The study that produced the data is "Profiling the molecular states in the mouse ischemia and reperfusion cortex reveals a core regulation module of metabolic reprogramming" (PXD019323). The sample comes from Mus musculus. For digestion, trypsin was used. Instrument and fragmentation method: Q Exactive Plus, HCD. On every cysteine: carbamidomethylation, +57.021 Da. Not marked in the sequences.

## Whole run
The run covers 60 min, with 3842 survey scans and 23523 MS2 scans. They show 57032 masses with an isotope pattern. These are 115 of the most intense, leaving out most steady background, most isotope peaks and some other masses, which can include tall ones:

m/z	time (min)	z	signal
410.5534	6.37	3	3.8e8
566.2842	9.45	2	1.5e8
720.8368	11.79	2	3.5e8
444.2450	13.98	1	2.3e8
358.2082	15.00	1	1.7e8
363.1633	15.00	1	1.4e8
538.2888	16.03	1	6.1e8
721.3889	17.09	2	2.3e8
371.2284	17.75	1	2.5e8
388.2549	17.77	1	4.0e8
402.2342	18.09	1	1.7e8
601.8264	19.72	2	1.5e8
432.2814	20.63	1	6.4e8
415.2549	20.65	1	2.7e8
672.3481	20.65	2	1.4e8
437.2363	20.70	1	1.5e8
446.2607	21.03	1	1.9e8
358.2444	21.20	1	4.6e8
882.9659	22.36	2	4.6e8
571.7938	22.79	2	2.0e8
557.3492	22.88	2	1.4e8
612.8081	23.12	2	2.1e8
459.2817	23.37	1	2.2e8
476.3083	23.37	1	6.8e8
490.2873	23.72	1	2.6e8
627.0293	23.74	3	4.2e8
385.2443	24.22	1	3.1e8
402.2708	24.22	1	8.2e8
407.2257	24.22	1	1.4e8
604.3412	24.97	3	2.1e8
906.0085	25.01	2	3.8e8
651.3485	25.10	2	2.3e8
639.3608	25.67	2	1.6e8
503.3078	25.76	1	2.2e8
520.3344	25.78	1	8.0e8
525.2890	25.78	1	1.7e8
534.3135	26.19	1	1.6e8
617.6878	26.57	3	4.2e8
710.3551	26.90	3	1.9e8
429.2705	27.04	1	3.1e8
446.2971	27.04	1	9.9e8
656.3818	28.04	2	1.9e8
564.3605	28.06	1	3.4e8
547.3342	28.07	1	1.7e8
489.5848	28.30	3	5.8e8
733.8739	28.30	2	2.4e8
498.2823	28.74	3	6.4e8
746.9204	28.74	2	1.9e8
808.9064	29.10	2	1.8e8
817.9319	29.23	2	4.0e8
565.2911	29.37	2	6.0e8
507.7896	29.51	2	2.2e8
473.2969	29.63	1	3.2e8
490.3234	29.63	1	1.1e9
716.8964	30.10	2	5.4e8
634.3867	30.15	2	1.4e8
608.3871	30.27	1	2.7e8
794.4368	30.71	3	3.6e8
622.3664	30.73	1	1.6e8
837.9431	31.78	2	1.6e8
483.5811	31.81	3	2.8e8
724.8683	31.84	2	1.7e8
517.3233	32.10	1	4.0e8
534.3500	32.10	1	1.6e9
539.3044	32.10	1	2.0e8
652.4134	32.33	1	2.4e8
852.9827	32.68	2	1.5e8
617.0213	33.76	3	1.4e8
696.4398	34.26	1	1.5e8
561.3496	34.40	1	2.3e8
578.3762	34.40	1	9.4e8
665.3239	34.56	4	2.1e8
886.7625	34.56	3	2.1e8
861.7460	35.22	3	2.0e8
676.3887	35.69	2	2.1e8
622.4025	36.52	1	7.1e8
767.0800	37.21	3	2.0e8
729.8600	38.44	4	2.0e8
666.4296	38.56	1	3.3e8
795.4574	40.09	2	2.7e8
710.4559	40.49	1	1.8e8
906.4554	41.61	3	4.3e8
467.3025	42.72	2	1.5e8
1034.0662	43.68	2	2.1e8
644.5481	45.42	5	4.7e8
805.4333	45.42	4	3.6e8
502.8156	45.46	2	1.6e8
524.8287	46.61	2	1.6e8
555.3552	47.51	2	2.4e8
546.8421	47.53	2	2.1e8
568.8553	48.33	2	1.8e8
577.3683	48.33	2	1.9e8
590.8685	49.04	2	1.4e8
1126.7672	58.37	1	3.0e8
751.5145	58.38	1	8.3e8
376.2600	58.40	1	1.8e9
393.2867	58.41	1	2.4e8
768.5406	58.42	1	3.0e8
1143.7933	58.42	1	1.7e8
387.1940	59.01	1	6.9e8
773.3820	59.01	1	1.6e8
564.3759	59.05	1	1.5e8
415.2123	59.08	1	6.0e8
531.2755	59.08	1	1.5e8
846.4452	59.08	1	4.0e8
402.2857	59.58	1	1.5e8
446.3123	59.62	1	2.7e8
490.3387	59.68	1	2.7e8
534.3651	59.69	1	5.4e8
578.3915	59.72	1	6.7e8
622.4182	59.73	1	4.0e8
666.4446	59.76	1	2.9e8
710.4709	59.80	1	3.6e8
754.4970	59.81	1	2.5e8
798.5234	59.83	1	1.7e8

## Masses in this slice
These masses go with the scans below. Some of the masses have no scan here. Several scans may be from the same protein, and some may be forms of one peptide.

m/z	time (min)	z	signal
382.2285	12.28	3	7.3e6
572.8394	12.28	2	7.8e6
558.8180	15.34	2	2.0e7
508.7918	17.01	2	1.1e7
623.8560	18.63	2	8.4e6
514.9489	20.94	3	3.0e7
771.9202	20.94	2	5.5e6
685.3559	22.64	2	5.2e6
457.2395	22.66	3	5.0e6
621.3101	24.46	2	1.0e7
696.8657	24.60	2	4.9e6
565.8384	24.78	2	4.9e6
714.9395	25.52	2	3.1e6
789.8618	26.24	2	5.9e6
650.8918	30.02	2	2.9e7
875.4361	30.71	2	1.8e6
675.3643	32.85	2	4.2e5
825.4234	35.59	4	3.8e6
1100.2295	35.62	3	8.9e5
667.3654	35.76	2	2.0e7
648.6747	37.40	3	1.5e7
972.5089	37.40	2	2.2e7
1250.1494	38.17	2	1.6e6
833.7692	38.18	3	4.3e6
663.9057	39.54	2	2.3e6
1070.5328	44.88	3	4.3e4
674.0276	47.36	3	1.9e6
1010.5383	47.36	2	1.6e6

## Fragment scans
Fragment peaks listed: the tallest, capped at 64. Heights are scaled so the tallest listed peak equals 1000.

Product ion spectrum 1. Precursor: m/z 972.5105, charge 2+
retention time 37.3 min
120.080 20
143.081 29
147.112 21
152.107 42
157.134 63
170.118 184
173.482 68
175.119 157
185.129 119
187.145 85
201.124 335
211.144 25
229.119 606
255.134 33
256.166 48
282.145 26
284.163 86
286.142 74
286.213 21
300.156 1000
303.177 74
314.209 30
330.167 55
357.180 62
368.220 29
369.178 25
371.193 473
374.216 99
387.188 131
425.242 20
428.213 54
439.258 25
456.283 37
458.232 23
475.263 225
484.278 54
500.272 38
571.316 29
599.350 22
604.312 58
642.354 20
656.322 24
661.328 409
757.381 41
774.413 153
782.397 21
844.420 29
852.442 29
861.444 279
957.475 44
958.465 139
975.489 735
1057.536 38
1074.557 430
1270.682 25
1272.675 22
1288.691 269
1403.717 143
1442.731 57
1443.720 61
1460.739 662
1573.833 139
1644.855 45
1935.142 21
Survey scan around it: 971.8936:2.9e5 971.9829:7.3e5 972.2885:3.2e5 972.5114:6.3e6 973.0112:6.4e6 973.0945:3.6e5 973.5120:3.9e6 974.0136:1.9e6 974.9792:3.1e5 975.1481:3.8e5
Assignments: 175.119 (y1+), 303.177 (y2+), 374.216 (y3+), 475.263 (y4+), 604.312 (y5+), 661.328 (y6+), 774.413 (y7+), 861.444 (y8+), 975.489 (y9+), 1074.557 (y10+), 1288.691 (y11+), 1403.717 (y12+), 1460.739 (y13+), 1573.833 (y14+), 1644.855 (y15+), 229.119 (b2+), 300.156 (b3+), 371.193 (b4+), 484.278 (b5+), 656.322 (b7+), 757.381 (y7-NH3+), 844.420 (y8-NH3+), 957.475 (y9-H2O+), 958.465 (y9-NH3+), 1057.536 (y10-NH3+), 1270.682 (y11-H2O+), 1442.731 (y13-H2O+), 1443.720 (y13-NH3+), 282.145 (b3-H2O+), 852.442 (b8-H2O+), 201.124 (a2+), 456.283 (a5+), 143.081 (AA internal), 157.134 (LA-CO internal), 185.129 (LA internal), 256.166 (LAA internal), 286.142 (LGD internal), 286.213 (K[hydroxyisobutyryl]V-CO internal), 314.209 (K[hydroxyisobutyryl]V internal), 330.167 (DK[hydroxyisobutyryl] internal), 357.180 (ALGD internal), 387.188 (GDK[hydroxyisobutyryl] internal), 500.272 (LGDK[hydroxyisobutyryl] internal)
Top hit: DLAALGDK[hydroxyisobutyryl]VNSLGETAQR
ID confidence: strong, 90%
Source protein: Spectrin alpha chain, non-erythrocytic 1 (Sptan1, P16546)

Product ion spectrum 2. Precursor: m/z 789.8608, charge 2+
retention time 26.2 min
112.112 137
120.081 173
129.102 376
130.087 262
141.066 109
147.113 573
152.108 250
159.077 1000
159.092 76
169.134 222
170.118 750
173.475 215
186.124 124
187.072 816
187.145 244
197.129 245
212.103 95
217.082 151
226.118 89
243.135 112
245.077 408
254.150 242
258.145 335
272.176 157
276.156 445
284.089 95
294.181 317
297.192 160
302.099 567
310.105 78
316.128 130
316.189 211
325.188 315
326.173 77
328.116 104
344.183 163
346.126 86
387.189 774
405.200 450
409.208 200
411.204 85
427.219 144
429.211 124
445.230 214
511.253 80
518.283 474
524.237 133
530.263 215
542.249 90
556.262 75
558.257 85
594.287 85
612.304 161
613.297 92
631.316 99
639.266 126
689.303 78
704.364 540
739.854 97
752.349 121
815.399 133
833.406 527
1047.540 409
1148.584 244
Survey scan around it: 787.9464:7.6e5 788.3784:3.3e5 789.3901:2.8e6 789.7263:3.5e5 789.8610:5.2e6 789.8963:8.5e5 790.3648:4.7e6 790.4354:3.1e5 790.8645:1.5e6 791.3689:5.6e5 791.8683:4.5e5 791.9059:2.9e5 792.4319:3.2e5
Assignments: 147.113 (y1+), 276.156 (y2+), 405.200 (y3+), 518.283 (y4+), 704.364 (y5+), 833.406 (y6+), 1047.540 (y7+), 1148.584 (y8+), 187.072 (b2+), 302.099 (b3+), 129.102 (y1-H2O+), 130.087 (y1-NH3+), 258.145 (y2-H2O+), 387.189 (y3-H2O+), 815.399 (y6-H2O+), 284.089 (b3-H2O+), 159.077 (a2+), 217.082 (DE-CO internal), 243.135 (IE internal), 245.077 (DE internal), 316.128 (EW internal), 316.189 (TK[hydroxyisobutyryl] internal), 326.173 (K[hydroxyisobutyryl]E-H2O internal), 328.116 (DET-H2O internal), 344.183 (K[hydroxyisobutyryl]E internal), 346.126 (DET internal), 427.219 (ETK[hydroxyisobutyryl]-H2O internal), 445.230 (ETK[hydroxyisobutyryl] internal), 530.263 (K[hydroxyisobutyryl]EW internal), 558.257 (EWIE internal), 159.092 (W immonium)
Top hit: DADETK[hydroxyisobutyryl]EWIEEK
ID confidence: strong, 90%
Source protein: Spectrin alpha chain, non-erythrocytic 1 (Sptan1, P16546)

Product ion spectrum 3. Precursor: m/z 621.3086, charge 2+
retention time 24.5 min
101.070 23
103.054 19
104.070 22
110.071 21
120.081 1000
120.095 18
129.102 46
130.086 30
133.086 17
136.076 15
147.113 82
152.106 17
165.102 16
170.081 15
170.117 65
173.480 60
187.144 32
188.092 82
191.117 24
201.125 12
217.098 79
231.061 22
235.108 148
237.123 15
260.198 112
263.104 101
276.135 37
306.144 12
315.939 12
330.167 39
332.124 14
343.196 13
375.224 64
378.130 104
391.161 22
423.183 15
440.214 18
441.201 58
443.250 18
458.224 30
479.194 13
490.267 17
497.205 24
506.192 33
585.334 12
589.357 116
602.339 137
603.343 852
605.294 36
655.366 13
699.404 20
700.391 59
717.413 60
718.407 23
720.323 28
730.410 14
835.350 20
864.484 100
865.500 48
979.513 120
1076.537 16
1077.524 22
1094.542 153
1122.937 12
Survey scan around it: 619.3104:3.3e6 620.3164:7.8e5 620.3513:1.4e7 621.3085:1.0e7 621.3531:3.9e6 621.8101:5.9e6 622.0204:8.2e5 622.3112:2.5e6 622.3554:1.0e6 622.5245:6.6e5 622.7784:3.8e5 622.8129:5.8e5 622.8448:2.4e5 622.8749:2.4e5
Assignments: 147.113 (y1+), 260.198 (y2+), 375.224 (y3+), 589.357 (y4+), 717.413 (y5+), 864.484 (y6+), 979.513 (y7+), 1094.542 (y8+), 263.104 (b2+), 378.130 (b3+), 129.102 (y1-H2O+), 130.086 (y1-NH3+), 699.404 (y5-H2O+), 700.391 (y5-NH3+), 1076.537 (y8-H2O+), 235.108 (a2+), 231.061 (DD internal), 276.135 (FQ internal), 330.167 (K[hydroxyisobutyryl]D internal), 343.196 (QK[hydroxyisobutyryl] internal), 391.161 (DFQ internal), 443.250 (K[hydroxyisobutyryl]DL internal), 458.224 (QK[hydroxyisobutyryl]D internal), 490.267 (FQK[hydroxyisobutyryl] internal), 506.192 (DDFQ internal), 605.294 (DFQK[hydroxyisobutyryl] internal), 101.070 (Q immonium), 120.081 (F immonium)
Top hit: FDDFQK[hydroxyisobutyryl]DLK
ID confidence: strong, 90%
Source protein: Spectrin alpha chain, non-erythrocytic 1 (Sptan1, P16546)

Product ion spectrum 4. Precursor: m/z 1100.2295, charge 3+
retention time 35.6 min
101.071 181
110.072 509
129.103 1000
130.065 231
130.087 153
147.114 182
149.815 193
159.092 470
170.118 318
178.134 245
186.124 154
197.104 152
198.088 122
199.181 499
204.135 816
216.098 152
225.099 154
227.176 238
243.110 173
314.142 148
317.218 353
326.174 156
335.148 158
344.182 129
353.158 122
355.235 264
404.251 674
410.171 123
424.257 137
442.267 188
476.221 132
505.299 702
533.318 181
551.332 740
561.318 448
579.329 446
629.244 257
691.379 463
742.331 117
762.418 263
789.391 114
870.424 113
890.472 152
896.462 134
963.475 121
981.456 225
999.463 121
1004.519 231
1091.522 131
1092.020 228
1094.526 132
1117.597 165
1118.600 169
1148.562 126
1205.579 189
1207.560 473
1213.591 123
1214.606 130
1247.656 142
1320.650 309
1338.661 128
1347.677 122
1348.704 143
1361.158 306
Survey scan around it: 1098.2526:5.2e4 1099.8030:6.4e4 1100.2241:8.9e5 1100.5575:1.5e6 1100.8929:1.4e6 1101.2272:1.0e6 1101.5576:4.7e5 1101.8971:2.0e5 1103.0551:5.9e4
Assignments: 147.114 (y1+), 204.135 (y2+), 317.218 (y3+), 404.251 (y4+), 505.299 (y5+), 691.379 (y6+), 762.418 (y7+), 890.472 (y8+), 1004.519 (y9+), 1117.597 (y10+), 227.176 (b2+), 355.235 (b3+), 442.267 (b4+), 579.329 (b5+), 1207.560 (b11+), 1320.650 (b12+), 789.391 (b14++), 896.462 (b15++), 1091.522 (b18++), 129.103 (y1-H2O+), 130.087 (y1-NH3+), 186.124 (y2-H2O+), 424.257 (b4-H2O+), 561.318 (b5-H2O+), 199.181 (a2+), 551.332 (a5+), 197.104 (SH-CO internal), 198.088 (QS-H2O internal), 216.098 (QS internal), 225.099 (SH internal), 243.110 (NQ internal), 326.174 (EK[hydroxyisobutyryl]-H2O internal), 335.148 (QSH-H2O internal), 344.182 (EK[hydroxyisobutyryl] internal), 353.158 (QSH internal), 476.221 (K[hydroxyisobutyryl]CT internal), 629.244 (PESAED internal), 101.071 (Q immonium), 110.072 (H immonium), 159.092 (W immonium), 1092.020 (b18++ M+1), 1118.600 (y10+ M+1)
Top hit: LIQSHPESAEDLKEK[hydroxyisobutyryl]CTELNQAWTSLGK
ID confidence: strong, 85%
Source protein: Spectrin alpha chain, non-erythrocytic 1 (Sptan1, P16546)

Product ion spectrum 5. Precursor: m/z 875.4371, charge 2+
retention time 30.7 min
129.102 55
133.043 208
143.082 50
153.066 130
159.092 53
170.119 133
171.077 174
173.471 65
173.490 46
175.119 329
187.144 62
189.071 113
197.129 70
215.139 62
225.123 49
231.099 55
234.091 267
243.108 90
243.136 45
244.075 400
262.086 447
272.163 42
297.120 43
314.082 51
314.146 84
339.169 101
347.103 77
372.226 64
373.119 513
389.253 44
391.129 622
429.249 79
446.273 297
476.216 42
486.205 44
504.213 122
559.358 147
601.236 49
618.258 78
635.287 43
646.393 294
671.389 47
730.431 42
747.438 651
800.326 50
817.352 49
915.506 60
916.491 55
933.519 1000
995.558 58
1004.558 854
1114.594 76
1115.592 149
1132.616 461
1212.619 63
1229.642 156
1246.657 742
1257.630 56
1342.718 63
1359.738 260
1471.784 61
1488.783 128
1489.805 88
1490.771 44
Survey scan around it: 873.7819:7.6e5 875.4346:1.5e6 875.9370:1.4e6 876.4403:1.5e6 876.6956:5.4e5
Assignments: 175.119 (y1+), 389.253 (y2+), 446.273 (y3+), 559.358 (y4+), 646.393 (y5+), 747.438 (y6+), 933.519 (y7+), 1004.558 (y8+), 1132.616 (y9+), 1246.657 (y10+), 1359.738 (y11+), 1488.783 (y12+), 262.086 (b2+), 391.129 (b3+), 504.213 (b4+), 618.258 (b5+), 817.352 (b7+), 372.226 (y2-NH3+), 429.249 (y3-NH3+), 915.506 (y7-H2O+), 916.491 (y7-NH3+), 1114.594 (y9-H2O+), 1115.592 (y9-NH3+), 1342.718 (y11-NH3+), 244.075 (b2-H2O+), 373.119 (b3-H2O+), 486.205 (b4-H2O+), 601.236 (b5-NH3+), 800.326 (b7-NH3+), 133.043 (a1+), 234.091 (a2+), 476.216 (a4+), 215.139 (EL-CO internal), 225.123 (EL-H2O internal), 231.099 (TE internal), 243.108 (NQ internal), 243.136 (EL internal), 272.163 (GK[hydroxyisobutyryl] internal), 314.146 (NQA internal), 159.092 (W immonium)
Top hit: CTELNQAWTSLGK[hydroxyisobutyryl]R
ID confidence: strong, 90%
Source protein: Spectrin alpha chain, non-erythrocytic 1 (Sptan1, P16546)

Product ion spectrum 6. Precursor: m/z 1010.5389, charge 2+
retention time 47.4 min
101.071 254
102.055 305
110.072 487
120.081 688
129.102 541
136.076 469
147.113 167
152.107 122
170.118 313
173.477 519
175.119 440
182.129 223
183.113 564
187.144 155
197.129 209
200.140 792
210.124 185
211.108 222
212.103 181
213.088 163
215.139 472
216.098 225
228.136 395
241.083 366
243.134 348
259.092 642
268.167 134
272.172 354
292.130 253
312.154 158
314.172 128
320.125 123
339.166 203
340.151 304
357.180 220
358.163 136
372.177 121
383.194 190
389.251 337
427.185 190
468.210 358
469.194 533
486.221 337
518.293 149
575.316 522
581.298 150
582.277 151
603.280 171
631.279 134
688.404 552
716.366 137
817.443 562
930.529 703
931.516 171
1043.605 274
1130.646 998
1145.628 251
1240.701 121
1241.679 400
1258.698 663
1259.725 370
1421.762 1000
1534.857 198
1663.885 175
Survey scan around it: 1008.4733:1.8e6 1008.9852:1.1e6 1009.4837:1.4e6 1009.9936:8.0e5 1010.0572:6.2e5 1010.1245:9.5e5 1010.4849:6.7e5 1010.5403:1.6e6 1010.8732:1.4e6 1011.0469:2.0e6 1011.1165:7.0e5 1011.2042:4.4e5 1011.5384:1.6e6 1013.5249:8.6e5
Assignments: 175.119 (y1+), 389.251 (y2+), 518.293 (y3+), 575.316 (y4+), 688.404 (y5+), 817.443 (y6+), 930.529 (y7+), 1043.605 (y8+), 1130.646 (y9+), 1258.698 (y10+), 1421.762 (y11+), 1534.857 (y12+), 1663.885 (y13+), 228.136 (b2+), 357.180 (b3+), 486.221 (b4+), 1240.701 (y10-H2O+), 1241.679 (y10-NH3+), 210.124 (b2-H2O+), 211.108 (b2-NH3+), 339.166 (b3-H2O+), 340.151 (b3-NH3+), 468.210 (b4-H2O+), 469.194 (b4-NH3+), 581.298 (b5-H2O+), 582.277 (b5-NH3+), 101.071 (a1+), 200.140 (a2+), 215.139 (EL-CO internal), 216.098 (QS internal), 241.083 (EE-H2O internal), 243.134 (EL internal), 259.092 (EE internal), 292.130 (YQ internal), 358.163 (VEE internal), 372.177 (EEL internal), 102.055 (E immonium), 136.076 (Y immonium)
Top hit: QVEELYQSLLELGEK[hydroxyisobutyryl]R
ID confidence: strong, 90%
Source protein: Spectrin alpha chain, non-erythrocytic 1 (Sptan1, P16546)

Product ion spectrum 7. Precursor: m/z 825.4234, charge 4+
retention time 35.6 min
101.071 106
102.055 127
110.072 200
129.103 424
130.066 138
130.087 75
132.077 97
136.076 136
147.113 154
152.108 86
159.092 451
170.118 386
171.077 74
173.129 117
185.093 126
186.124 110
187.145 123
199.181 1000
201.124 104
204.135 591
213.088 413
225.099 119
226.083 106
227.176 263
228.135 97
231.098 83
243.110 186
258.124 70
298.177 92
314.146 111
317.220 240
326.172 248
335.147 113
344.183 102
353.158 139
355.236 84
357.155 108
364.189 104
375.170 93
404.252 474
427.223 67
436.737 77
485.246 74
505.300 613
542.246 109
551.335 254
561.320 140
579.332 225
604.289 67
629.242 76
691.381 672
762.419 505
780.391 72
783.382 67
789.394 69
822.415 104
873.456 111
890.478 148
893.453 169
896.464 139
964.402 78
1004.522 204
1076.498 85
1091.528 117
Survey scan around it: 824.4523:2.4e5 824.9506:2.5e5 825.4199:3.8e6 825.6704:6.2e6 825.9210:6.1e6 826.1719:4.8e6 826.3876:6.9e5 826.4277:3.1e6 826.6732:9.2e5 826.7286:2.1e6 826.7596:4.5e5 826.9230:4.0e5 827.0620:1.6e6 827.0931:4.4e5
The same neutral mass as scan 4, in a different charge state and at about the same time. Recurring here: scan 4's y2+, y3+, y4+, y5+, y6+, y7+, y8+ and y9+.
Assignments: 147.113 (y1+), 204.135 (y2+), 317.220 (y3+), 404.252 (y4+), 505.300 (y5+), 691.381 (y6+), 762.419 (y7+), 890.478 (y8+), 1004.522 (y9+), 227.176 (b2+), 355.236 (b3+), 579.332 (b5+), 604.289 (b11++), 789.394 (b14++), 896.464 (b15++), 1091.528 (b18++), 129.103 (y1-H2O+), 130.087 (y1-NH3+), 186.124 (y2-H2O+), 873.456 (y8-NH3+), 436.737 (y8-H2O++), 561.320 (b5-H2O+), 780.391 (b14-H2O++), 199.181 (a2+), 551.335 (a5+), 173.129 (SL-CO internal), 201.124 (SL internal), 213.088 (TE-H2O internal), 225.099 (SH internal), 228.135 (LN internal), 231.098 (TE internal), 243.110 (NQ internal), 258.124 (AW internal), 314.146 (NQA internal), 326.172 (EK[hydroxyisobutyryl]-H2O internal), 335.147 (QSH-H2O internal), 344.183 (EK[hydroxyisobutyryl] internal), 353.158 (QSH internal), 375.170 (K[hydroxyisobutyryl]C internal), 629.242 (PESAED internal), 101.071 (Q immonium), 102.055 (E immonium), 110.072 (H immonium), 159.092 (W immonium)
Top hit: LIQSHPESAEDLKEK[hydroxyisobutyryl]CTELNQAWTSLGK
ID confidence: moderate, 80%
Other possibilities: LIQSHPESAEDLK[hydroxyisobutyryl]EKCTELNQAWTSLGK - very weak, 5%
Positional isomers that this scan does not fully resolve.
Source protein: Spectrin alpha chain, non-erythrocytic 1 (Sptan1, P16546)

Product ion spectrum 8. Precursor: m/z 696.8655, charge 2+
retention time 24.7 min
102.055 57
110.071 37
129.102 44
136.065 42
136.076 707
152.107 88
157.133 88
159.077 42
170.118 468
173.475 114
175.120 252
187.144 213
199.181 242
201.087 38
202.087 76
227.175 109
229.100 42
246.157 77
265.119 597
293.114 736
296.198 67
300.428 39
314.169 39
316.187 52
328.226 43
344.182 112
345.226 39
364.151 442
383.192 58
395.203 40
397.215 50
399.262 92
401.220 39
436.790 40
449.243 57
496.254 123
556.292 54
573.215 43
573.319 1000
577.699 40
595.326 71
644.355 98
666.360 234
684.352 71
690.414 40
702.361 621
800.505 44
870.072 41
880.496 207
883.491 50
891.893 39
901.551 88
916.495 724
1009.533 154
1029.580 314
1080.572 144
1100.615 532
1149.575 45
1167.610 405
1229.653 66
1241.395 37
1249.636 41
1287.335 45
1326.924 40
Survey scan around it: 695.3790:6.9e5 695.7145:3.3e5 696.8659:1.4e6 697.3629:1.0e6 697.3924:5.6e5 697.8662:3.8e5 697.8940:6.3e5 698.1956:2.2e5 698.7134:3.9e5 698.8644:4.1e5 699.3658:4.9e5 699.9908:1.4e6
Assignments: 175.120 (y1+), 246.157 (y2+), 345.226 (y3+), 573.319 (y5+), 702.361 (y6+), 916.495 (y7+), 1029.580 (y8+), 1100.615 (y9+), 1229.653 (y10+), 293.114 (b2+), 364.151 (b3+), 556.292 (y5-NH3+), 684.352 (y6-H2O+), 265.119 (a2+), 201.087 (EA internal), 229.100 (PM internal), 314.169 (EAL internal), 316.187 (K[hydroxyisobutyryl]E-CO internal), 328.226 (LK[hydroxyisobutyryl] internal), 344.182 (K[hydroxyisobutyryl]E internal), 399.262 (ALK[hydroxyisobutyryl] internal), 102.055 (E immonium), 136.076 (Y immonium)
Top hit: YEALK[hydroxyisobutyryl]EPMVAR
ID confidence: strong, 90%
Source protein: Spectrin alpha chain, non-erythrocytic 1 (Sptan1, P16546)

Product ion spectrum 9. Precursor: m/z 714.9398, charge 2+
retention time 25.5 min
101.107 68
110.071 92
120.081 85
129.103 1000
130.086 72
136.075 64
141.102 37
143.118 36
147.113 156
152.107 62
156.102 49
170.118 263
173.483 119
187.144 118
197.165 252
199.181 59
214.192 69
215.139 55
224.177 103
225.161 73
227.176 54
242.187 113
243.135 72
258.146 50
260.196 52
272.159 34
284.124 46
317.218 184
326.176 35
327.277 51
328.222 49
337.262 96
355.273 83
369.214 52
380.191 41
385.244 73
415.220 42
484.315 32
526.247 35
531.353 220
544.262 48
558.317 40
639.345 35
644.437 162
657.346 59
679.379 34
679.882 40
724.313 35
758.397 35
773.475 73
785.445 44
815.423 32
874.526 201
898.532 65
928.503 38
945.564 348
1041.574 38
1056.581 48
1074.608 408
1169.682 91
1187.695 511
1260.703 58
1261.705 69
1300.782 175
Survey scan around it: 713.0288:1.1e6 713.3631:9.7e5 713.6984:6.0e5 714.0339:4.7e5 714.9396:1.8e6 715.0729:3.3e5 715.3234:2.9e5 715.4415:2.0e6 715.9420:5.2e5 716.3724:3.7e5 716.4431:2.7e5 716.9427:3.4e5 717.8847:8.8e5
Assignments: 147.113 (y1+), 260.196 (y2+), 317.218 (y3+), 531.353 (y4+), 644.437 (y5+), 773.475 (y6+), 874.526 (y7+), 945.564 (y8+), 1074.608 (y9+), 1187.695 (y10+), 1300.782 (y11+), 242.187 (b2+), 355.273 (b3+), 484.315 (b4+), 785.445 (b7+), 898.532 (b8+), 1169.682 (b10+), 129.103 (y1-H2O+), 130.086 (y1-NH3+), 224.177 (b2-H2O+), 225.161 (b2-NH3+), 337.262 (b3-H2O+), 101.107 (a1+), 214.192 (a2+), 327.277 (a3+), 199.181 (LL-CO internal), 215.139 (LE-CO internal), 227.176 (LL internal), 243.135 (LE internal), 328.222 (LK[hydroxyisobutyryl] internal), 385.244 (LK[hydroxyisobutyryl]G internal), 415.220 (LEAT internal), 558.317 (TELK[hydroxyisobutyryl] internal)
Top hit: KLLEATELK[hydroxyisobutyryl]GIK
ID confidence: strong, 90%
Source protein: Spectrin alpha chain, non-erythrocytic 1 (Sptan1, P16546)

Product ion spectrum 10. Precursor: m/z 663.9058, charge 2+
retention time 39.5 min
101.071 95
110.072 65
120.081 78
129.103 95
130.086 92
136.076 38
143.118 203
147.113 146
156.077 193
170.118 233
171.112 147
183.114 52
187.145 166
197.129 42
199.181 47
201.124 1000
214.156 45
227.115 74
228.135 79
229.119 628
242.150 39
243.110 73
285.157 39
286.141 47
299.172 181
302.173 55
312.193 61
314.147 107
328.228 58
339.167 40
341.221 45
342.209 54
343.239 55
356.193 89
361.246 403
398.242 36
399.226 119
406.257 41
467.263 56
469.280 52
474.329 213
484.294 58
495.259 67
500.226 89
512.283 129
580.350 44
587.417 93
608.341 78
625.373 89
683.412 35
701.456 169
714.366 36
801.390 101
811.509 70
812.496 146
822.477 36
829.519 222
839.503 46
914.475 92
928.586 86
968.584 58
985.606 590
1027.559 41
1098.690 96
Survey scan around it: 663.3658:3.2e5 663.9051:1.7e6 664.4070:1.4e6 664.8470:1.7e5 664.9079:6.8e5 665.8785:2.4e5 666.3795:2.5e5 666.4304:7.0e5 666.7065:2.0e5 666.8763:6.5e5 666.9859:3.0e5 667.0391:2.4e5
Assignments: 147.113 (y1+), 361.246 (y2+), 474.329 (y3+), 587.417 (y4+), 701.456 (y5+), 829.519 (y6+), 928.586 (y7+), 985.606 (y8+), 1098.690 (y9+), 229.119 (b2+), 399.226 (b4+), 129.103 (y1-H2O+), 130.086 (y1-NH3+), 812.496 (y6-NH3+), 968.584 (y8-NH3+), 608.341 (b6-H2O+), 201.124 (a2+), 143.118 (IG-CO internal), 171.112 (IG internal), 228.135 (VQ internal), 243.110 (QN internal), 285.157 (GVQ internal), 341.221 (NLL internal), 356.193 (QNL internal), 398.242 (IGVQ internal), 469.280 (QNLL internal), 101.071 (Q immonium)
Top hit: DLIGVQNLLK[hydroxyisobutyryl]K
ID confidence: strong, 90%
Source protein: Spectrin alpha chain, non-erythrocytic 1 (Sptan1, P16546)

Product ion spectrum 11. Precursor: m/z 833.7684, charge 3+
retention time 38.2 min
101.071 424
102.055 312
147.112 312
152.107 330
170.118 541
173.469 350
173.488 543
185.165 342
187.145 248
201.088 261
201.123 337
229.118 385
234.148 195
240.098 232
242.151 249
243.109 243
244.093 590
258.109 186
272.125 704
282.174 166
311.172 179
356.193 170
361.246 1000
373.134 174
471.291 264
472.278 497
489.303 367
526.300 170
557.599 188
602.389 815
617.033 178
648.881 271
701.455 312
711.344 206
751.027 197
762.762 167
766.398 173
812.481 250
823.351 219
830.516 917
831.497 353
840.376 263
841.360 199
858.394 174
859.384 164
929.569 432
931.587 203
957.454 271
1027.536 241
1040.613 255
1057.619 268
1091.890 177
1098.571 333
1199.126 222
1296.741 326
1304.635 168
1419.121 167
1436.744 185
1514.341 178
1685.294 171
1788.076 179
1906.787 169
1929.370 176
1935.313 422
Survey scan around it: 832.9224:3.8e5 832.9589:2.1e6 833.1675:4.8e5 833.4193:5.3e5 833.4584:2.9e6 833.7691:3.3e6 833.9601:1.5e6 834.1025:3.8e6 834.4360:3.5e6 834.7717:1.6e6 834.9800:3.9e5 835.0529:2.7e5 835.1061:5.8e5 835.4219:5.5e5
Assignments: 147.112 (y1+), 361.246 (y2+), 489.303 (y3+), 602.389 (y4+), 701.455 (y5+), 929.569 (y7+), 1057.619 (y8+), 201.088 (b2+), 272.125 (b3+), 858.394 (b8+), 957.454 (b9+), 471.291 (y3-H2O+), 472.278 (y3-NH3+), 840.376 (b8-H2O+), 841.360 (b8-NH3+), 102.055 (a1+), 244.093 (GAD internal), 373.134 (NEE internal), 101.071 (Q immonium)
Top hit: EAALTNEEVGADLEQVEVLQK[hydroxyisobutyryl]K
ID confidence: strong, 90%
Source protein: Spectrin alpha chain, non-erythrocytic 1 (Sptan1, P16546)

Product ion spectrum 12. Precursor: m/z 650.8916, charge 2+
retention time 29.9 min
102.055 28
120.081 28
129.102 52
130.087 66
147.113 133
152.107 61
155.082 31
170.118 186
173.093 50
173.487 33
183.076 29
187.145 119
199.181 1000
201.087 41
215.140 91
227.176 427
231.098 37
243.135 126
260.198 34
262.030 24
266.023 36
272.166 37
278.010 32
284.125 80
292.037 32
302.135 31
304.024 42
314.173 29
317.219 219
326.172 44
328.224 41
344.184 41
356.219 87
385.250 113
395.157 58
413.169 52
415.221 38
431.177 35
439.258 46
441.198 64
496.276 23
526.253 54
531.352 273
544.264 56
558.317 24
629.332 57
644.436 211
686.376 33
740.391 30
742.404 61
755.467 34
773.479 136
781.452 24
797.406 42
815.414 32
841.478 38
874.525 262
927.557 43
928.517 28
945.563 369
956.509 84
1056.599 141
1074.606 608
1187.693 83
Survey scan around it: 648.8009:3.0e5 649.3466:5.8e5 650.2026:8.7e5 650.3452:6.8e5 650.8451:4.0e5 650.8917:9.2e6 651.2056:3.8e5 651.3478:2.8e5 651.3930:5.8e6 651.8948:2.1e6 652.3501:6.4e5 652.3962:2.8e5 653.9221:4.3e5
Compared with scan 9, the neutral mass is about 128.10 Da lighter. Recurring here: that scan's y3+, y4+, y5+, y6+, y7+, y8+, y9+ and y10+. Shifted by that mass: that scan's b3+ to 227.176 (b2+ here), b4+ to 356.219 (b3+ here).
Assignments: 147.113 (y1+), 260.198 (y2+), 317.219 (y3+), 531.352 (y4+), 644.436 (y5+), 773.479 (y6+), 874.525 (y7+), 945.563 (y8+), 1074.606 (y9+), 1187.693 (y10+), 227.176 (b2+), 356.219 (b3+), 129.102 (y1-H2O+), 130.087 (y1-NH3+), 755.467 (y6-H2O+), 927.557 (y8-H2O+), 1056.599 (y9-H2O+), 199.181 (a2+), 328.224 (a3+), 155.082 (AT-H2O internal), 173.093 (AT internal), 183.076 (EA-H2O internal), 201.087 (EA internal), 215.140 (LE-CO internal), 231.098 (TE internal), 243.135 (LE internal), 284.125 (EAT-H2O internal), 302.135 (EAT internal), 314.173 (LEA internal), 326.172 (TEL-H2O internal), 344.184 (TEL internal), 415.221 (LEAT internal), 431.177 (EATE internal), 558.317 (TELK[hydroxyisobutyryl] internal), 102.055 (E immonium)
Top hit: LLEATELK[hydroxyisobutyryl]GIK
ID confidence: strong, 90%
Source protein: Spectrin alpha chain, non-erythrocytic 1 (Sptan1, P16546)

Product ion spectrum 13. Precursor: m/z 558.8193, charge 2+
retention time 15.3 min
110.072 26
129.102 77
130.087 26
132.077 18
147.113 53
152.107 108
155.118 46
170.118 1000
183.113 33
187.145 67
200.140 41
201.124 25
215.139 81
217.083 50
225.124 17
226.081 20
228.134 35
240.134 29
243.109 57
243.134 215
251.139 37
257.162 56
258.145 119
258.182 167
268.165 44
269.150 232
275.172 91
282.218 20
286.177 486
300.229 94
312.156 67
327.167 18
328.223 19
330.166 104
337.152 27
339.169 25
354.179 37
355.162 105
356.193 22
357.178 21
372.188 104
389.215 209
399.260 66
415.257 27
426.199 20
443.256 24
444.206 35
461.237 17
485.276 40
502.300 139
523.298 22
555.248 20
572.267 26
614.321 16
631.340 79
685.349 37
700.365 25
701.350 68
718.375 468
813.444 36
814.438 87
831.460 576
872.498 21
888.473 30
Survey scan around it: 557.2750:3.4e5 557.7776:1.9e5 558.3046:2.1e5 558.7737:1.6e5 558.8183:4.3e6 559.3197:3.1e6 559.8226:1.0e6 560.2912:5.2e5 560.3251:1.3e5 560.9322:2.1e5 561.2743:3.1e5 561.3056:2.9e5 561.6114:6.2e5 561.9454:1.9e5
Assignments: 147.113 (y1+), 275.172 (y2+), 389.215 (y3+), 502.300 (y4+), 631.340 (y5+), 718.375 (y6+), 831.460 (y7+), 523.298 (y8++), 286.177 (b2+), 399.260 (b3+), 129.102 (y1-H2O+), 130.087 (y1-NH3+), 257.162 (y2-H2O+), 258.145 (y2-NH3+), 372.188 (y3-NH3+), 485.276 (y4-NH3+), 614.321 (y5-NH3+), 700.365 (y6-H2O+), 701.350 (y6-NH3+), 813.444 (y7-H2O+), 814.438 (y7-NH3+), 268.165 (b2-H2O+), 269.150 (b2-NH3+), 258.182 (a2+), 183.113 (LS-H2O internal), 200.140 (LN-CO internal), 201.124 (LS internal), 215.139 (EL-CO internal), 217.083 (SE internal), 225.124 (EL-H2O internal), 228.134 (LN internal), 243.109 (NQ internal), 243.134 (EL internal), 300.229 (K[hydroxyisobutyryl]L-CO internal), 312.156 (LSE-H2O internal), 328.223 (K[hydroxyisobutyryl]L internal), 330.166 (LSE internal), 339.169 (ELN-H2O internal), 356.193 (LNQ internal), 357.178 (ELN internal), 415.257 (K[hydroxyisobutyryl]LS internal)
Top hit: AK[hydroxyisobutyryl]LSELNQK
ID confidence: strong, 90%
Source protein: Spectrin alpha chain, non-erythrocytic 1 (Sptan1, P16546)

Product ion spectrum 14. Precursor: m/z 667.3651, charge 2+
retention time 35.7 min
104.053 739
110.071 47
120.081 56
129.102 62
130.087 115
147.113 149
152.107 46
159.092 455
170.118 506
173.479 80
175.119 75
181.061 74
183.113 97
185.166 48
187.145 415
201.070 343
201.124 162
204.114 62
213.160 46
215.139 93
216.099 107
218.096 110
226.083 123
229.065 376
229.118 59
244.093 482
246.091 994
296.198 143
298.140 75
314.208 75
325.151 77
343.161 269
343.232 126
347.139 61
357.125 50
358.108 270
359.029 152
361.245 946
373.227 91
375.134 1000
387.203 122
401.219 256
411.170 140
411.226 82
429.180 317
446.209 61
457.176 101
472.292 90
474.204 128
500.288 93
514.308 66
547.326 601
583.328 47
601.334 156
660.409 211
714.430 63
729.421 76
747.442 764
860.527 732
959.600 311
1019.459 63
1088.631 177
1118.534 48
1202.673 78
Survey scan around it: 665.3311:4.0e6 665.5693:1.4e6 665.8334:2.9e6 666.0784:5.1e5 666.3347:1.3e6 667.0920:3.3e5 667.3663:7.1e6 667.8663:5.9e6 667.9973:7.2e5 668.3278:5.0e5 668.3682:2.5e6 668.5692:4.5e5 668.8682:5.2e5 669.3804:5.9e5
Assignments: 147.113 (y1+), 361.245 (y2+), 547.326 (y3+), 660.409 (y4+), 747.442 (y5+), 860.527 (y6+), 959.600 (y7+), 1088.631 (y8+), 1202.673 (y9+), 246.091 (b2+), 375.134 (b3+), 474.204 (b4+), 129.102 (y1-H2O+), 130.087 (y1-NH3+), 343.232 (y2-H2O+), 229.065 (b2-NH3+), 357.125 (b3-H2O+), 358.108 (b3-NH3+), 457.176 (b4-NH3+), 218.096 (a2+), 347.139 (a3+), 446.209 (a4+), 183.113 (IS-H2O internal), 185.166 (VI-CO internal), 201.124 (IS internal), 213.160 (VI internal), 216.099 (NE-CO internal), 226.083 (NE-H2O internal), 229.118 (EV internal), 244.093 (NE internal), 296.198 (ISL-H2O internal), 314.208 (ISL internal), 325.151 (NEV-H2O internal), 343.161 (NEV internal), 373.227 (WK[hydroxyisobutyryl]-CO internal), 387.203 (SLW internal), 401.219 (WK[hydroxyisobutyryl] internal), 500.288 (ISLW internal), 601.334 (SLWK[hydroxyisobutyryl] internal), 104.053 (M immonium), 159.092 (W immonium)
Top hit: MNEVISLWK[hydroxyisobutyryl]K
ID confidence: strong, 90%
Source protein: Spectrin alpha chain, non-erythrocytic 1 (Sptan1, P16546)

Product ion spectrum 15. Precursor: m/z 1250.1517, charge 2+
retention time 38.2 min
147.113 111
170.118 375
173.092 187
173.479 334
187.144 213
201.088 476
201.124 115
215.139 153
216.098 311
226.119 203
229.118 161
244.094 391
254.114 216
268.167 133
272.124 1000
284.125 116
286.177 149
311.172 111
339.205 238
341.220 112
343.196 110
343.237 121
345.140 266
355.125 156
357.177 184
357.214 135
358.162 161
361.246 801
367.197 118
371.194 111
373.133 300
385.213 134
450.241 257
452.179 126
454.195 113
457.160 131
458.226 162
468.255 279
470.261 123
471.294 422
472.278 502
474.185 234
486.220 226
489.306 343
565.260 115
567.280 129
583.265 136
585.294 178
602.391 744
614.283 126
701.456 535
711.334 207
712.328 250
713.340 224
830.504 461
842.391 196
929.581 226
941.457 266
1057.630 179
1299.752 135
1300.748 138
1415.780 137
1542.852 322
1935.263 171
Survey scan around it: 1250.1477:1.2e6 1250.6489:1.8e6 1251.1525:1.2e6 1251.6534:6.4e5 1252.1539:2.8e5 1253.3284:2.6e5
The same neutral mass as scan 11, at another charge and at about the same time. The peaks in common include that scan's b3+, y1+, y2+, y3+, y4+, y5+, y7+ and y8+.
Assignments: 147.113 (y1+), 361.246 (y2+), 489.306 (y3+), 602.391 (y4+), 701.456 (y5+), 830.504 (y6+), 929.581 (y7+), 1057.630 (y8+), 1299.752 (y10+), 1542.852 (y13+), 201.088 (b2+), 272.124 (b3+), 385.213 (b4+), 343.237 (y2-H2O+), 471.294 (y3-H2O+), 472.278 (y3-NH3+), 254.114 (b3-H2O+), 367.197 (b4-H2O+), 583.265 (b6-NH3+), 711.334 (b7-H2O+), 712.328 (b7-NH3+), 173.092 (a2+), 357.214 (a4+), 187.144 (LT-CO internal), 201.124 (EV-CO internal), 215.139 (LT internal), 216.098 (TN internal), 229.118 (EV internal), 244.094 (NE internal), 268.167 (ALT-H2O internal), 286.177 (ALT internal), 341.220 (VLQ internal), 343.196 (QK[hydroxyisobutyryl] internal), 345.140 (TNE internal), 357.177 (EQV internal), 358.162 (EEV internal), 371.194 (LEQ internal), 458.226 (LTNE internal), 470.261 (LEQV internal), 474.185 (TNEE internal), 486.220 (DLEQ internal), 1300.748 (y10+ M+1)
Top hit: EAALTNEEVGADLEQVEVLQK[hydroxyisobutyryl]K
ID confidence: moderate, 80%
Other possibilities: EAALTNEEVGADLEQVEVLQKK[hydroxyisobutyryl] - very weak, 10%
Positional isomers that this scan does not fully resolve.
Source protein: Spectrin alpha chain, non-erythrocytic 1 (Sptan1, P16546)

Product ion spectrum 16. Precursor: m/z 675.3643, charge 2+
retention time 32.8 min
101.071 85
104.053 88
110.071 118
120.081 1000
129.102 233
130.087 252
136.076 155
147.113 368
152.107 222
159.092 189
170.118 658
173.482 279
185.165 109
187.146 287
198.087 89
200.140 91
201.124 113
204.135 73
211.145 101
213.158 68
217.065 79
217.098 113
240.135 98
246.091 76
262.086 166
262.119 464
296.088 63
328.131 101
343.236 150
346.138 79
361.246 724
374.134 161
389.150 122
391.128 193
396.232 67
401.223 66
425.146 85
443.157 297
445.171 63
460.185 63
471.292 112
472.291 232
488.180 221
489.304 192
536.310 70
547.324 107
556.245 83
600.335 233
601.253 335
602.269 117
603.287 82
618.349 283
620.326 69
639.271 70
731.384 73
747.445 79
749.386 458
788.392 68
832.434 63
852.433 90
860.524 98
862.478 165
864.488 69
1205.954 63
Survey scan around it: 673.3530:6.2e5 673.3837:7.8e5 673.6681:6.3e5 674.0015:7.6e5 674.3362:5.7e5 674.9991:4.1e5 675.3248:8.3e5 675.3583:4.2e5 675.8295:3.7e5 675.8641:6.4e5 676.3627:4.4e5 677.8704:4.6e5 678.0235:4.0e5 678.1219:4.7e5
Against scan 14, this peptide measures about 16.00 Da heavier. The peaks in common include scan 14's y1+, y2+, y3+, y5+ and y6+. Moved by the same mass: scan 14's b2+ to 262.086, b3+ to 391.128.
Assignments: 147.113 (y1+), 361.246 (y2+), 547.324 (y3+), 747.445 (y5+), 860.524 (y6+), 262.086 (b2+), 391.128 (b3+), 603.287 (b5+), 129.102 (y1-H2O+), 130.087 (y1-NH3+), 343.236 (y2-H2O+), 471.292 (y7-H2O++), 536.310 (y8-NH3++), 198.087 (b2-CH4SO+), 104.053 (M immonium), 159.092 (W immonium)
Top hit: M[Oxidation]NEVISLWK[hydroxyisobutyryl]K
ID confidence: strong, 90%
Source protein: Spectrin alpha chain, non-erythrocytic 1 (Sptan1, P16546)

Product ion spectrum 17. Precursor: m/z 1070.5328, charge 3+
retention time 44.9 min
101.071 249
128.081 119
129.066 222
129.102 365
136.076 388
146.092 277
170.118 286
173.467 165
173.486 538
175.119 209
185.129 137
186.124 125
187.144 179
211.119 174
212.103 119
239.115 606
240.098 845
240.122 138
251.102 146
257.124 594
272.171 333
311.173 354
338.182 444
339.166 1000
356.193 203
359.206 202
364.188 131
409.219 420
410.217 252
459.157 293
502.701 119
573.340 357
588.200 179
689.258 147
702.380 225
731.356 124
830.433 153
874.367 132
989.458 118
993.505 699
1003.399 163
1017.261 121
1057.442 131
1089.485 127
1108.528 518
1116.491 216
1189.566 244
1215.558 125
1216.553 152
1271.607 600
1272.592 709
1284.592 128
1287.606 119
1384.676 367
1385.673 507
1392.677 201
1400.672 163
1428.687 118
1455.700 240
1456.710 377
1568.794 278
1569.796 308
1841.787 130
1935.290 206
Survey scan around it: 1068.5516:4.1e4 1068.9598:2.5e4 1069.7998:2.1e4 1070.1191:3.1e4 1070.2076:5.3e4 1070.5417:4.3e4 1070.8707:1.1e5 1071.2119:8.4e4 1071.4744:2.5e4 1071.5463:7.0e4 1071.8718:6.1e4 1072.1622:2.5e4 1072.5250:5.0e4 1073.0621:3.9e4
Assignments: 175.119 (y1+), 272.171 (y2+), 359.206 (y3+), 573.340 (y4+), 702.380 (y5+), 830.433 (y6+), 993.505 (y7+), 1108.528 (y8+), 1271.607 (y9+), 1384.676 (y10+), 1455.700 (y11+), 1568.794 (y12+), 257.124 (b2+), 356.193 (b3+), 239.115 (b2-H2O+), 240.098 (b2-NH3+), 338.182 (b3-H2O+), 339.166 (b3-NH3+), 409.219 (b4-H2O+), 101.071 (a1+), 185.129 (LA internal), 186.124 (GK internal), 459.157 (PMDD internal), 588.200 (PMDDE internal), 136.076 (Y immonium), 1385.673 (y10+ M+1), 1456.710 (y11+ M+1), 1569.796 (y12+ M+1)
Top hit: QQVAPMDDETGKELVLALYDYQEK[hydroxyisobutyryl]SPR
ID confidence: strong, 90%
Source protein: Spectrin alpha chain, non-erythrocytic 1 (Sptan1, P16546)

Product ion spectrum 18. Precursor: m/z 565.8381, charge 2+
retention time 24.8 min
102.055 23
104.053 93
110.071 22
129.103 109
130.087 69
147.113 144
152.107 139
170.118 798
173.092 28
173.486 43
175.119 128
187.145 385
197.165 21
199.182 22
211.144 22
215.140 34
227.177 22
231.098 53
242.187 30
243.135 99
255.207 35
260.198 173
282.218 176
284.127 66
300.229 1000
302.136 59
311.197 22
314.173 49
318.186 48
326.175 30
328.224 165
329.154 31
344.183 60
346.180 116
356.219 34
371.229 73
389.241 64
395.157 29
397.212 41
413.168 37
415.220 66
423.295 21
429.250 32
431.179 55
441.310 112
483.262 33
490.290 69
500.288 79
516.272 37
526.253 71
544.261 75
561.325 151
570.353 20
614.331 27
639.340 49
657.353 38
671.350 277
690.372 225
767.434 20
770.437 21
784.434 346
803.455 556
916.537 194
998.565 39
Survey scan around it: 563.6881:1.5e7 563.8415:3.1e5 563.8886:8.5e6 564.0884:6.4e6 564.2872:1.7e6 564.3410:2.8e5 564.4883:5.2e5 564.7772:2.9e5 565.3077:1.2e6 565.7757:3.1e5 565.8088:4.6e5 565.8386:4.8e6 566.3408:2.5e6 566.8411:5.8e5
Assignments: 147.113 (y1+), 260.198 (y2+), 389.241 (y3+), 490.290 (y4+), 561.325 (y5+), 690.372 (y6+), 803.455 (y7+), 916.537 (y8+), 328.224 (b2+), 441.310 (b3+), 570.353 (b4+), 129.103 (y1-H2O+), 130.087 (y1-NH3+), 242.187 (y2-H2O+), 371.229 (y3-H2O+), 311.197 (b2-NH3+), 423.295 (b3-H2O+), 187.145 (a1+), 300.229 (a2+), 173.092 (AT internal), 199.182 (LL-CO internal), 215.140 (LE-CO internal), 227.177 (LL internal), 231.098 (TE internal), 243.135 (LE internal), 284.127 (EAT-H2O internal), 302.136 (EAT internal), 314.173 (LEA internal), 326.175 (TEL-H2O internal), 344.183 (TEL internal), 356.219 (LLE internal), 415.220 (LEAT internal), 431.179 (EATE internal), 102.055 (E immonium)
Top hit: K[hydroxyisobutyryl]LLEATELK
ID confidence: strong, 90%
Source protein: Spectrin alpha chain, non-erythrocytic 1 (Sptan1, P16546)

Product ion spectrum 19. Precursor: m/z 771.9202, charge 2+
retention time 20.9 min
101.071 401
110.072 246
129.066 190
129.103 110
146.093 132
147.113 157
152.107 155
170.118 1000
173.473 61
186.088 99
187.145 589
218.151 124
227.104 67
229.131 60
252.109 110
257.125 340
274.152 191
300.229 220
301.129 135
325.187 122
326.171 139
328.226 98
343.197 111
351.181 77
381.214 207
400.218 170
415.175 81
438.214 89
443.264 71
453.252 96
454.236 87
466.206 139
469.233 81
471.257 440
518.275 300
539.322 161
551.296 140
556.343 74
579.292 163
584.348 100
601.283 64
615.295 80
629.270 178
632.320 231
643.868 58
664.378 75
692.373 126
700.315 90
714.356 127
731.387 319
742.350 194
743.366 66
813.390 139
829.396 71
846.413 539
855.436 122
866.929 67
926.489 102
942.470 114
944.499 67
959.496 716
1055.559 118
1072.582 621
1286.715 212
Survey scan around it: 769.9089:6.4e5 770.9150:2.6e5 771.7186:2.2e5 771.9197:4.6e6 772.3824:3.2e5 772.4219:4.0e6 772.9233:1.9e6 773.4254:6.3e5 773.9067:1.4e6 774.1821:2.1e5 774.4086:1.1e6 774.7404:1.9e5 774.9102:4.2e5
Assignments: 147.113 (y1+), 218.151 (y2+), 381.214 (y3+), 518.275 (y4+), 632.320 (y5+), 731.387 (y6+), 846.413 (y7+), 959.496 (y8+), 1072.582 (y9+), 1286.715 (y10+), 643.868 (y10++), 129.066 (b2+), 257.125 (b3+), 471.257 (b4+), 584.348 (b5+), 129.103 (y1-H2O+), 615.295 (y5-NH3+), 714.356 (y6-NH3+), 829.396 (y7-NH3+), 942.470 (y8-NH3+), 1055.559 (y9-NH3+), 453.252 (b4-H2O+), 454.236 (b4-NH3+), 101.071 (a2+), 229.131 (a3+), 443.264 (a4+), 556.343 (a5+), 186.088 (GQ internal), 252.109 (NH internal), 300.229 (K[hydroxyisobutyryl]L-CO internal), 301.129 (HY internal), 328.226 (K[hydroxyisobutyryl]L internal), 343.197 (QK[hydroxyisobutyryl] internal), 351.181 (VNH internal), 400.218 (GQK[hydroxyisobutyryl] internal), 415.175 (NHY internal), 466.206 (DVNH internal), 110.072 (H immonium)
Top hit: AGQK[hydroxyisobutyryl]LIDVNHYAK
ID confidence: strong, 90%
Source protein: Spectrin alpha chain, non-erythrocytic 1 (Sptan1, P16546)

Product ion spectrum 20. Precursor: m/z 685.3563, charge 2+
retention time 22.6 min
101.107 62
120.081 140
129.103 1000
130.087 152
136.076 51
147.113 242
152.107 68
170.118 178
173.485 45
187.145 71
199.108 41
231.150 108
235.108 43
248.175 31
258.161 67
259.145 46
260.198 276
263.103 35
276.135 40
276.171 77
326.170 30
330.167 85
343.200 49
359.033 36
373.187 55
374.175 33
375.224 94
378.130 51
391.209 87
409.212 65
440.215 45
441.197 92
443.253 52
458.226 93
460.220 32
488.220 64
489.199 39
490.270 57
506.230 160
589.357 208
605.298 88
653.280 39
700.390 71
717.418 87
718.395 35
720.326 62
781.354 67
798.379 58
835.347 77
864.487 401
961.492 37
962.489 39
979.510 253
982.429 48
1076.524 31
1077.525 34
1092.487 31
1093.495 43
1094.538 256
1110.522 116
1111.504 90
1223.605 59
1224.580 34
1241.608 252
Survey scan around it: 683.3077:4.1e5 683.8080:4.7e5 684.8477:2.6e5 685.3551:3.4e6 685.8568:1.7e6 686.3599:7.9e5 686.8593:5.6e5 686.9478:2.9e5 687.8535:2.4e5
Against scan 3, this peptide measures about 128.10 Da heavier. The peaks in common include scan 3's y1+, y2+, y3+, y4+, y5+, y6+, y7+ and y8+. Moved by the same mass: scan 3's b3+ to 506.230 (b4+ here).
Assignments: 147.113 (y1+), 260.198 (y2+), 375.224 (y3+), 589.357 (y4+), 717.418 (y5+), 864.487 (y6+), 979.510 (y7+), 1094.538 (y8+), 1241.608 (y9+), 276.171 (b2+), 506.230 (b4+), 781.354 (b6+), 1110.522 (b8+), 1223.605 (b9+), 129.103 (y1-H2O+), 130.087 (y1-NH3+), 700.390 (y5-NH3+), 961.492 (y7-H2O+), 962.489 (y7-NH3+), 1076.524 (y8-H2O+), 1224.580 (y9-NH3+), 258.161 (b2-H2O+), 259.145 (b2-NH3+), 373.187 (b3-H2O+), 374.175 (b3-NH3+), 488.220 (b4-H2O+), 489.199 (b4-NH3+), 1093.495 (b8-NH3+), 101.107 (a1+), 248.175 (a2+), 235.108 (FD-CO internal), 263.103 (FD internal), 276.135 (FQ internal), 330.167 (K[hydroxyisobutyryl]D internal), 343.200 (QK[hydroxyisobutyryl] internal), 378.130 (FDD internal), 443.253 (K[hydroxyisobutyryl]DL internal), 458.226 (QK[hydroxyisobutyryl]D internal), 490.270 (FQK[hydroxyisobutyryl] internal), 605.298 (DFQK[hydroxyisobutyryl] internal), 120.081 (F immonium), 1077.525 (y8-H2O+ M+1)
Top hit: KFDDFQK[hydroxyisobutyryl]DLK
ID confidence: strong, 90%
Source protein: Spectrin alpha chain, non-erythrocytic 1 (Sptan1, P16546)

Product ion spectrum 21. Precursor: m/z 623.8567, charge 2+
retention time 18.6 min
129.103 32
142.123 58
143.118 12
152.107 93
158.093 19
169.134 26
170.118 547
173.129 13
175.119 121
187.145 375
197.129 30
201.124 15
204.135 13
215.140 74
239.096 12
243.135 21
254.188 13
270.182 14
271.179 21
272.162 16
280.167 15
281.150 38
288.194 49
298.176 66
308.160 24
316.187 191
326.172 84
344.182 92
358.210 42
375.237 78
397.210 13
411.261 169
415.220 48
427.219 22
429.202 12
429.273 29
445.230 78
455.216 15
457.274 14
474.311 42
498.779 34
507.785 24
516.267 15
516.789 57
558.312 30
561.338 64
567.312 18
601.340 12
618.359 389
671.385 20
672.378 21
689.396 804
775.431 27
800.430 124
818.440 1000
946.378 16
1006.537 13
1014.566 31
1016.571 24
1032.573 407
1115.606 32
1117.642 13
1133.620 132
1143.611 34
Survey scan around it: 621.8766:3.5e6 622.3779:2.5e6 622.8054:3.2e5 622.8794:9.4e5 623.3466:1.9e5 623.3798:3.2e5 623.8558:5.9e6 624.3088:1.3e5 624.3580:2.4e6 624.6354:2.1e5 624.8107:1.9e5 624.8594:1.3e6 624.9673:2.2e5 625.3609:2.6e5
Assignments: 175.119 (y1+), 375.237 (y3+), 561.338 (y5+), 618.359 (y6+), 689.396 (y7+), 818.440 (y8+), 1032.573 (y9+), 516.789 (y9++), 1133.620 (y10+), 567.312 (y10++), 215.140 (b2+), 429.273 (b3+), 558.312 (b4+), 158.093 (y1-NH3+), 271.179 (y2-NH3+), 358.210 (y3-NH3+), 457.274 (y4-NH3+), 671.385 (y7-H2O+), 800.430 (y8-H2O+), 1014.566 (y9-H2O+), 507.785 (y9-H2O++), 1115.606 (y10-H2O+), 197.129 (b2-H2O+), 411.261 (b3-H2O+), 187.145 (a2+), 173.129 (SL-CO internal), 201.124 (SL internal), 288.194 (TK[hydroxyisobutyryl]-CO internal), 298.176 (TK[hydroxyisobutyryl]-H2O internal), 316.187 (TK[hydroxyisobutyryl] internal), 326.172 (K[hydroxyisobutyryl]E-H2O internal), 344.182 (K[hydroxyisobutyryl]E internal), 397.210 (K[hydroxyisobutyryl]EA-H2O internal), 415.220 (K[hydroxyisobutyryl]EA internal), 427.219 (TK[hydroxyisobutyryl]E-H2O internal), 445.230 (TK[hydroxyisobutyryl]E internal), 516.267 (TK[hydroxyisobutyryl]EA internal)
Top hit: ITK[hydroxyisobutyryl]EAGSVSLR
ID confidence: strong, 90%
Source protein: Spectrin alpha chain, non-erythrocytic 1 (Sptan1, P16546)

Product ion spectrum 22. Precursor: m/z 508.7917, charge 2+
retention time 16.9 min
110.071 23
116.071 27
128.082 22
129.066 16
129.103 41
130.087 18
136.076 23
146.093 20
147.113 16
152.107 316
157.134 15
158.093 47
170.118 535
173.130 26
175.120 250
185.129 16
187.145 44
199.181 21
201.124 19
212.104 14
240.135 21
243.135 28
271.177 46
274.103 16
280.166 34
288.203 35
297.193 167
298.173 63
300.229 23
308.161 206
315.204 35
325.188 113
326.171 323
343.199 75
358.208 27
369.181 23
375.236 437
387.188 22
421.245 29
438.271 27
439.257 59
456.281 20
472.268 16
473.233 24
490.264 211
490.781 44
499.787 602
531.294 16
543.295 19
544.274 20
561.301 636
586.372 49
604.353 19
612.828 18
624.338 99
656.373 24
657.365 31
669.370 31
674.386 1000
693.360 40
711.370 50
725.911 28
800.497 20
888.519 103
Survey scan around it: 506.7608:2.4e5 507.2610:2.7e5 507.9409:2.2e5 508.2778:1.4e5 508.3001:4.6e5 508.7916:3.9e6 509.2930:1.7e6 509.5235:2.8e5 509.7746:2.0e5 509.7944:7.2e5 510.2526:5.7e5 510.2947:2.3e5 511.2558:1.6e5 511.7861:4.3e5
Assignments: 175.120 (y1+), 288.203 (y2+), 375.236 (y3+), 490.264 (y4+), 561.301 (y5+), 674.386 (y6+), 888.519 (y7+), 343.199 (b2+), 456.281 (b3+), 158.093 (y1-NH3+), 271.177 (y2-NH3+), 358.208 (y3-NH3+), 473.233 (y4-NH3+), 543.295 (y5-H2O+), 544.274 (y5-NH3+), 656.373 (y6-H2O+), 657.365 (y6-NH3+), 325.188 (b2-H2O+), 326.171 (b2-NH3+), 438.271 (b3-H2O+), 439.257 (b3-NH3+), 624.338 (b5-H2O+), 711.370 (b6-H2O+), 315.204 (a2+), 499.787 (precursor-H2O++), 157.134 (LA-CO internal), 173.130 (SL-CO internal), 185.129 (LA internal), 201.124 (SL internal), 274.103 (ADS internal), 387.188 (LADS internal)
Top hit: QK[hydroxyisobutyryl]LADSLR
ID confidence: strong, 90%
Source protein: Spectrin alpha chain, non-erythrocytic 1 (Sptan1, P16546)

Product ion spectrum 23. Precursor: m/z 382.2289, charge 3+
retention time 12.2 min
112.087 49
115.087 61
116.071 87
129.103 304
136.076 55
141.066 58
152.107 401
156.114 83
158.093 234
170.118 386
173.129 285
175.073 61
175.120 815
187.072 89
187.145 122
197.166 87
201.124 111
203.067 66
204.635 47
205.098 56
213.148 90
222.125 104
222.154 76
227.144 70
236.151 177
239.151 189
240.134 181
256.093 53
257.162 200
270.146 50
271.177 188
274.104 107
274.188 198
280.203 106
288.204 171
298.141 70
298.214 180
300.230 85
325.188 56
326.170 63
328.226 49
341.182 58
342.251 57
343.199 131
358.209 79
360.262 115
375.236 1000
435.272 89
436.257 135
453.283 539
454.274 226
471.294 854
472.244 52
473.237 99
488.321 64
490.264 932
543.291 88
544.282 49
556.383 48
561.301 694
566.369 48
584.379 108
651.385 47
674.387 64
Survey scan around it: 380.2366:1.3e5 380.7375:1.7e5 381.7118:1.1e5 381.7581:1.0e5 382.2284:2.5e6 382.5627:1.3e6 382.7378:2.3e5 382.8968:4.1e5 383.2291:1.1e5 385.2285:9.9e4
Relative to scan 22, this peptide measures about 128.10 Da heavier. Shared peaks include scan 22's y1+, y2+, y3+, y4+, y5+ and y6+. Shifted by that mass: that scan's b2+ to 471.294 (b3+ here), b3+ to 584.379 (b4+ here).
Assignments: 175.120 (y1+), 288.204 (y2+), 375.236 (y3+), 490.264 (y4+), 561.301 (y5+), 674.387 (y6+), 257.162 (b2+), 471.294 (b3+), 236.151 (b3++), 584.379 (b4+), 158.093 (y1-NH3+), 271.177 (y2-NH3+), 358.209 (y3-NH3+), 473.237 (y4-NH3+), 543.291 (y5-H2O+), 239.151 (b2-H2O+), 240.134 (b2-NH3+), 453.283 (b3-H2O+), 227.144 (b3-H2O++), 566.369 (b4-H2O+), 556.383 (a4+), 173.129 (SL-CO internal), 175.073 (DS-CO internal), 187.072 (AD internal), 201.124 (SL internal), 203.067 (DS internal), 256.093 (ADS-H2O internal), 274.104 (ADS internal), 300.230 (K[hydroxyisobutyryl]L-CO internal), 328.226 (K[hydroxyisobutyryl]L internal), 343.199 (QK[hydroxyisobutyryl] internal), 112.087 (R-NH3 immonium)
Top hit: KQK[hydroxyisobutyryl]LADSLR
ID confidence: strong, 85%
Other possibilities: K[hydroxyisobutyryl]QKLADSLR - very weak, 5%
Positional isomers that this scan does not fully resolve.
Source protein: Spectrin alpha chain, non-erythrocytic 1 (Sptan1, P16546)

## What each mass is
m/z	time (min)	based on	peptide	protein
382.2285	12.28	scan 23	KQK[hydroxyisobutyryl]LADSLR (site uncertain)	Sptan1
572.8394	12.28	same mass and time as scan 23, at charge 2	KQK[hydroxyisobutyryl]LADSLR (site uncertain)	Sptan1
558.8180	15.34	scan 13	AK[hydroxyisobutyryl]LSELNQK	Sptan1
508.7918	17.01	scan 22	QK[hydroxyisobutyryl]LADSLR	Sptan1
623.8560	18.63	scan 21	ITK[hydroxyisobutyryl]EAGSVSLR	Sptan1
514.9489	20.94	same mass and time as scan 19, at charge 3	AGQK[hydroxyisobutyryl]LIDVNHYAK	Sptan1
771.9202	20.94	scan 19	AGQK[hydroxyisobutyryl]LIDVNHYAK	Sptan1
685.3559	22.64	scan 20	KFDDFQK[hydroxyisobutyryl]DLK	Sptan1
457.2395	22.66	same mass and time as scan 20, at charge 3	KFDDFQK[hydroxyisobutyryl]DLK	Sptan1
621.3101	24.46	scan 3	FDDFQK[hydroxyisobutyryl]DLK	Sptan1
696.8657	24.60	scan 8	YEALK[hydroxyisobutyryl]EPMVAR	Sptan1
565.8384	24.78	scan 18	K[hydroxyisobutyryl]LLEATELK	Sptan1
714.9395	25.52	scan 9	KLLEATELK[hydroxyisobutyryl]GIK	Sptan1
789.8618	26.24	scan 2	DADETK[hydroxyisobutyryl]EWIEEK	Sptan1
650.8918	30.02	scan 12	LLEATELK[hydroxyisobutyryl]GIK	Sptan1
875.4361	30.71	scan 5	CTELNQAWTSLGK[hydroxyisobutyryl]R	Sptan1
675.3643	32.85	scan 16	M[Oxidation]NEVISLWK[hydroxyisobutyryl]K	Sptan1
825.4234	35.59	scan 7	LIQSHPESAEDLKEK[hydroxyisobutyryl]CTELNQAWTSLGK (site uncertain)	Sptan1
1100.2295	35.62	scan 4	LIQSHPESAEDLKEK[hydroxyisobutyryl]CTELNQAWTSLGK	Sptan1
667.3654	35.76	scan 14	MNEVISLWK[hydroxyisobutyryl]K	Sptan1
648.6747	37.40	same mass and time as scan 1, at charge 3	DLAALGDK[hydroxyisobutyryl]VNSLGETAQR	Sptan1
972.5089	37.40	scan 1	DLAALGDK[hydroxyisobutyryl]VNSLGETAQR	Sptan1
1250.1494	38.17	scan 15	EAALTNEEVGADLEQVEVLQK[hydroxyisobutyryl]K (site uncertain)	Sptan1
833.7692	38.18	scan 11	EAALTNEEVGADLEQVEVLQK[hydroxyisobutyryl]K	Sptan1
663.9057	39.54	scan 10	DLIGVQNLLK[hydroxyisobutyryl]K	Sptan1
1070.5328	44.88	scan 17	QQVAPMDDETGKELVLALYDYQEK[hydroxyisobutyryl]SPR	Sptan1
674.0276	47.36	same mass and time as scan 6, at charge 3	QVEELYQSLLELGEK[hydroxyisobutyryl]R	Sptan1
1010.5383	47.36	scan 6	QVEELYQSLLELGEK[hydroxyisobutyryl]R	Sptan1

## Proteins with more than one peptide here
- Scans 1, 2, 3, 4, 5, 6, 7, 8, 9, 10, 11, 12, 13, 14, 15, 16, 17, 18, 19, 20, 21, 22 and 23: 20 peptides of Spectrin alpha chain, non-erythrocytic 1 (Sptan1, P16546). These scans cover residues 634-646, 653-673, 766-785, 815-825, 863-871, 958-984, 1055-1065, 1068-1083, 1111-1141, 1241-1252 and 1281-1327 of its 2472 residues.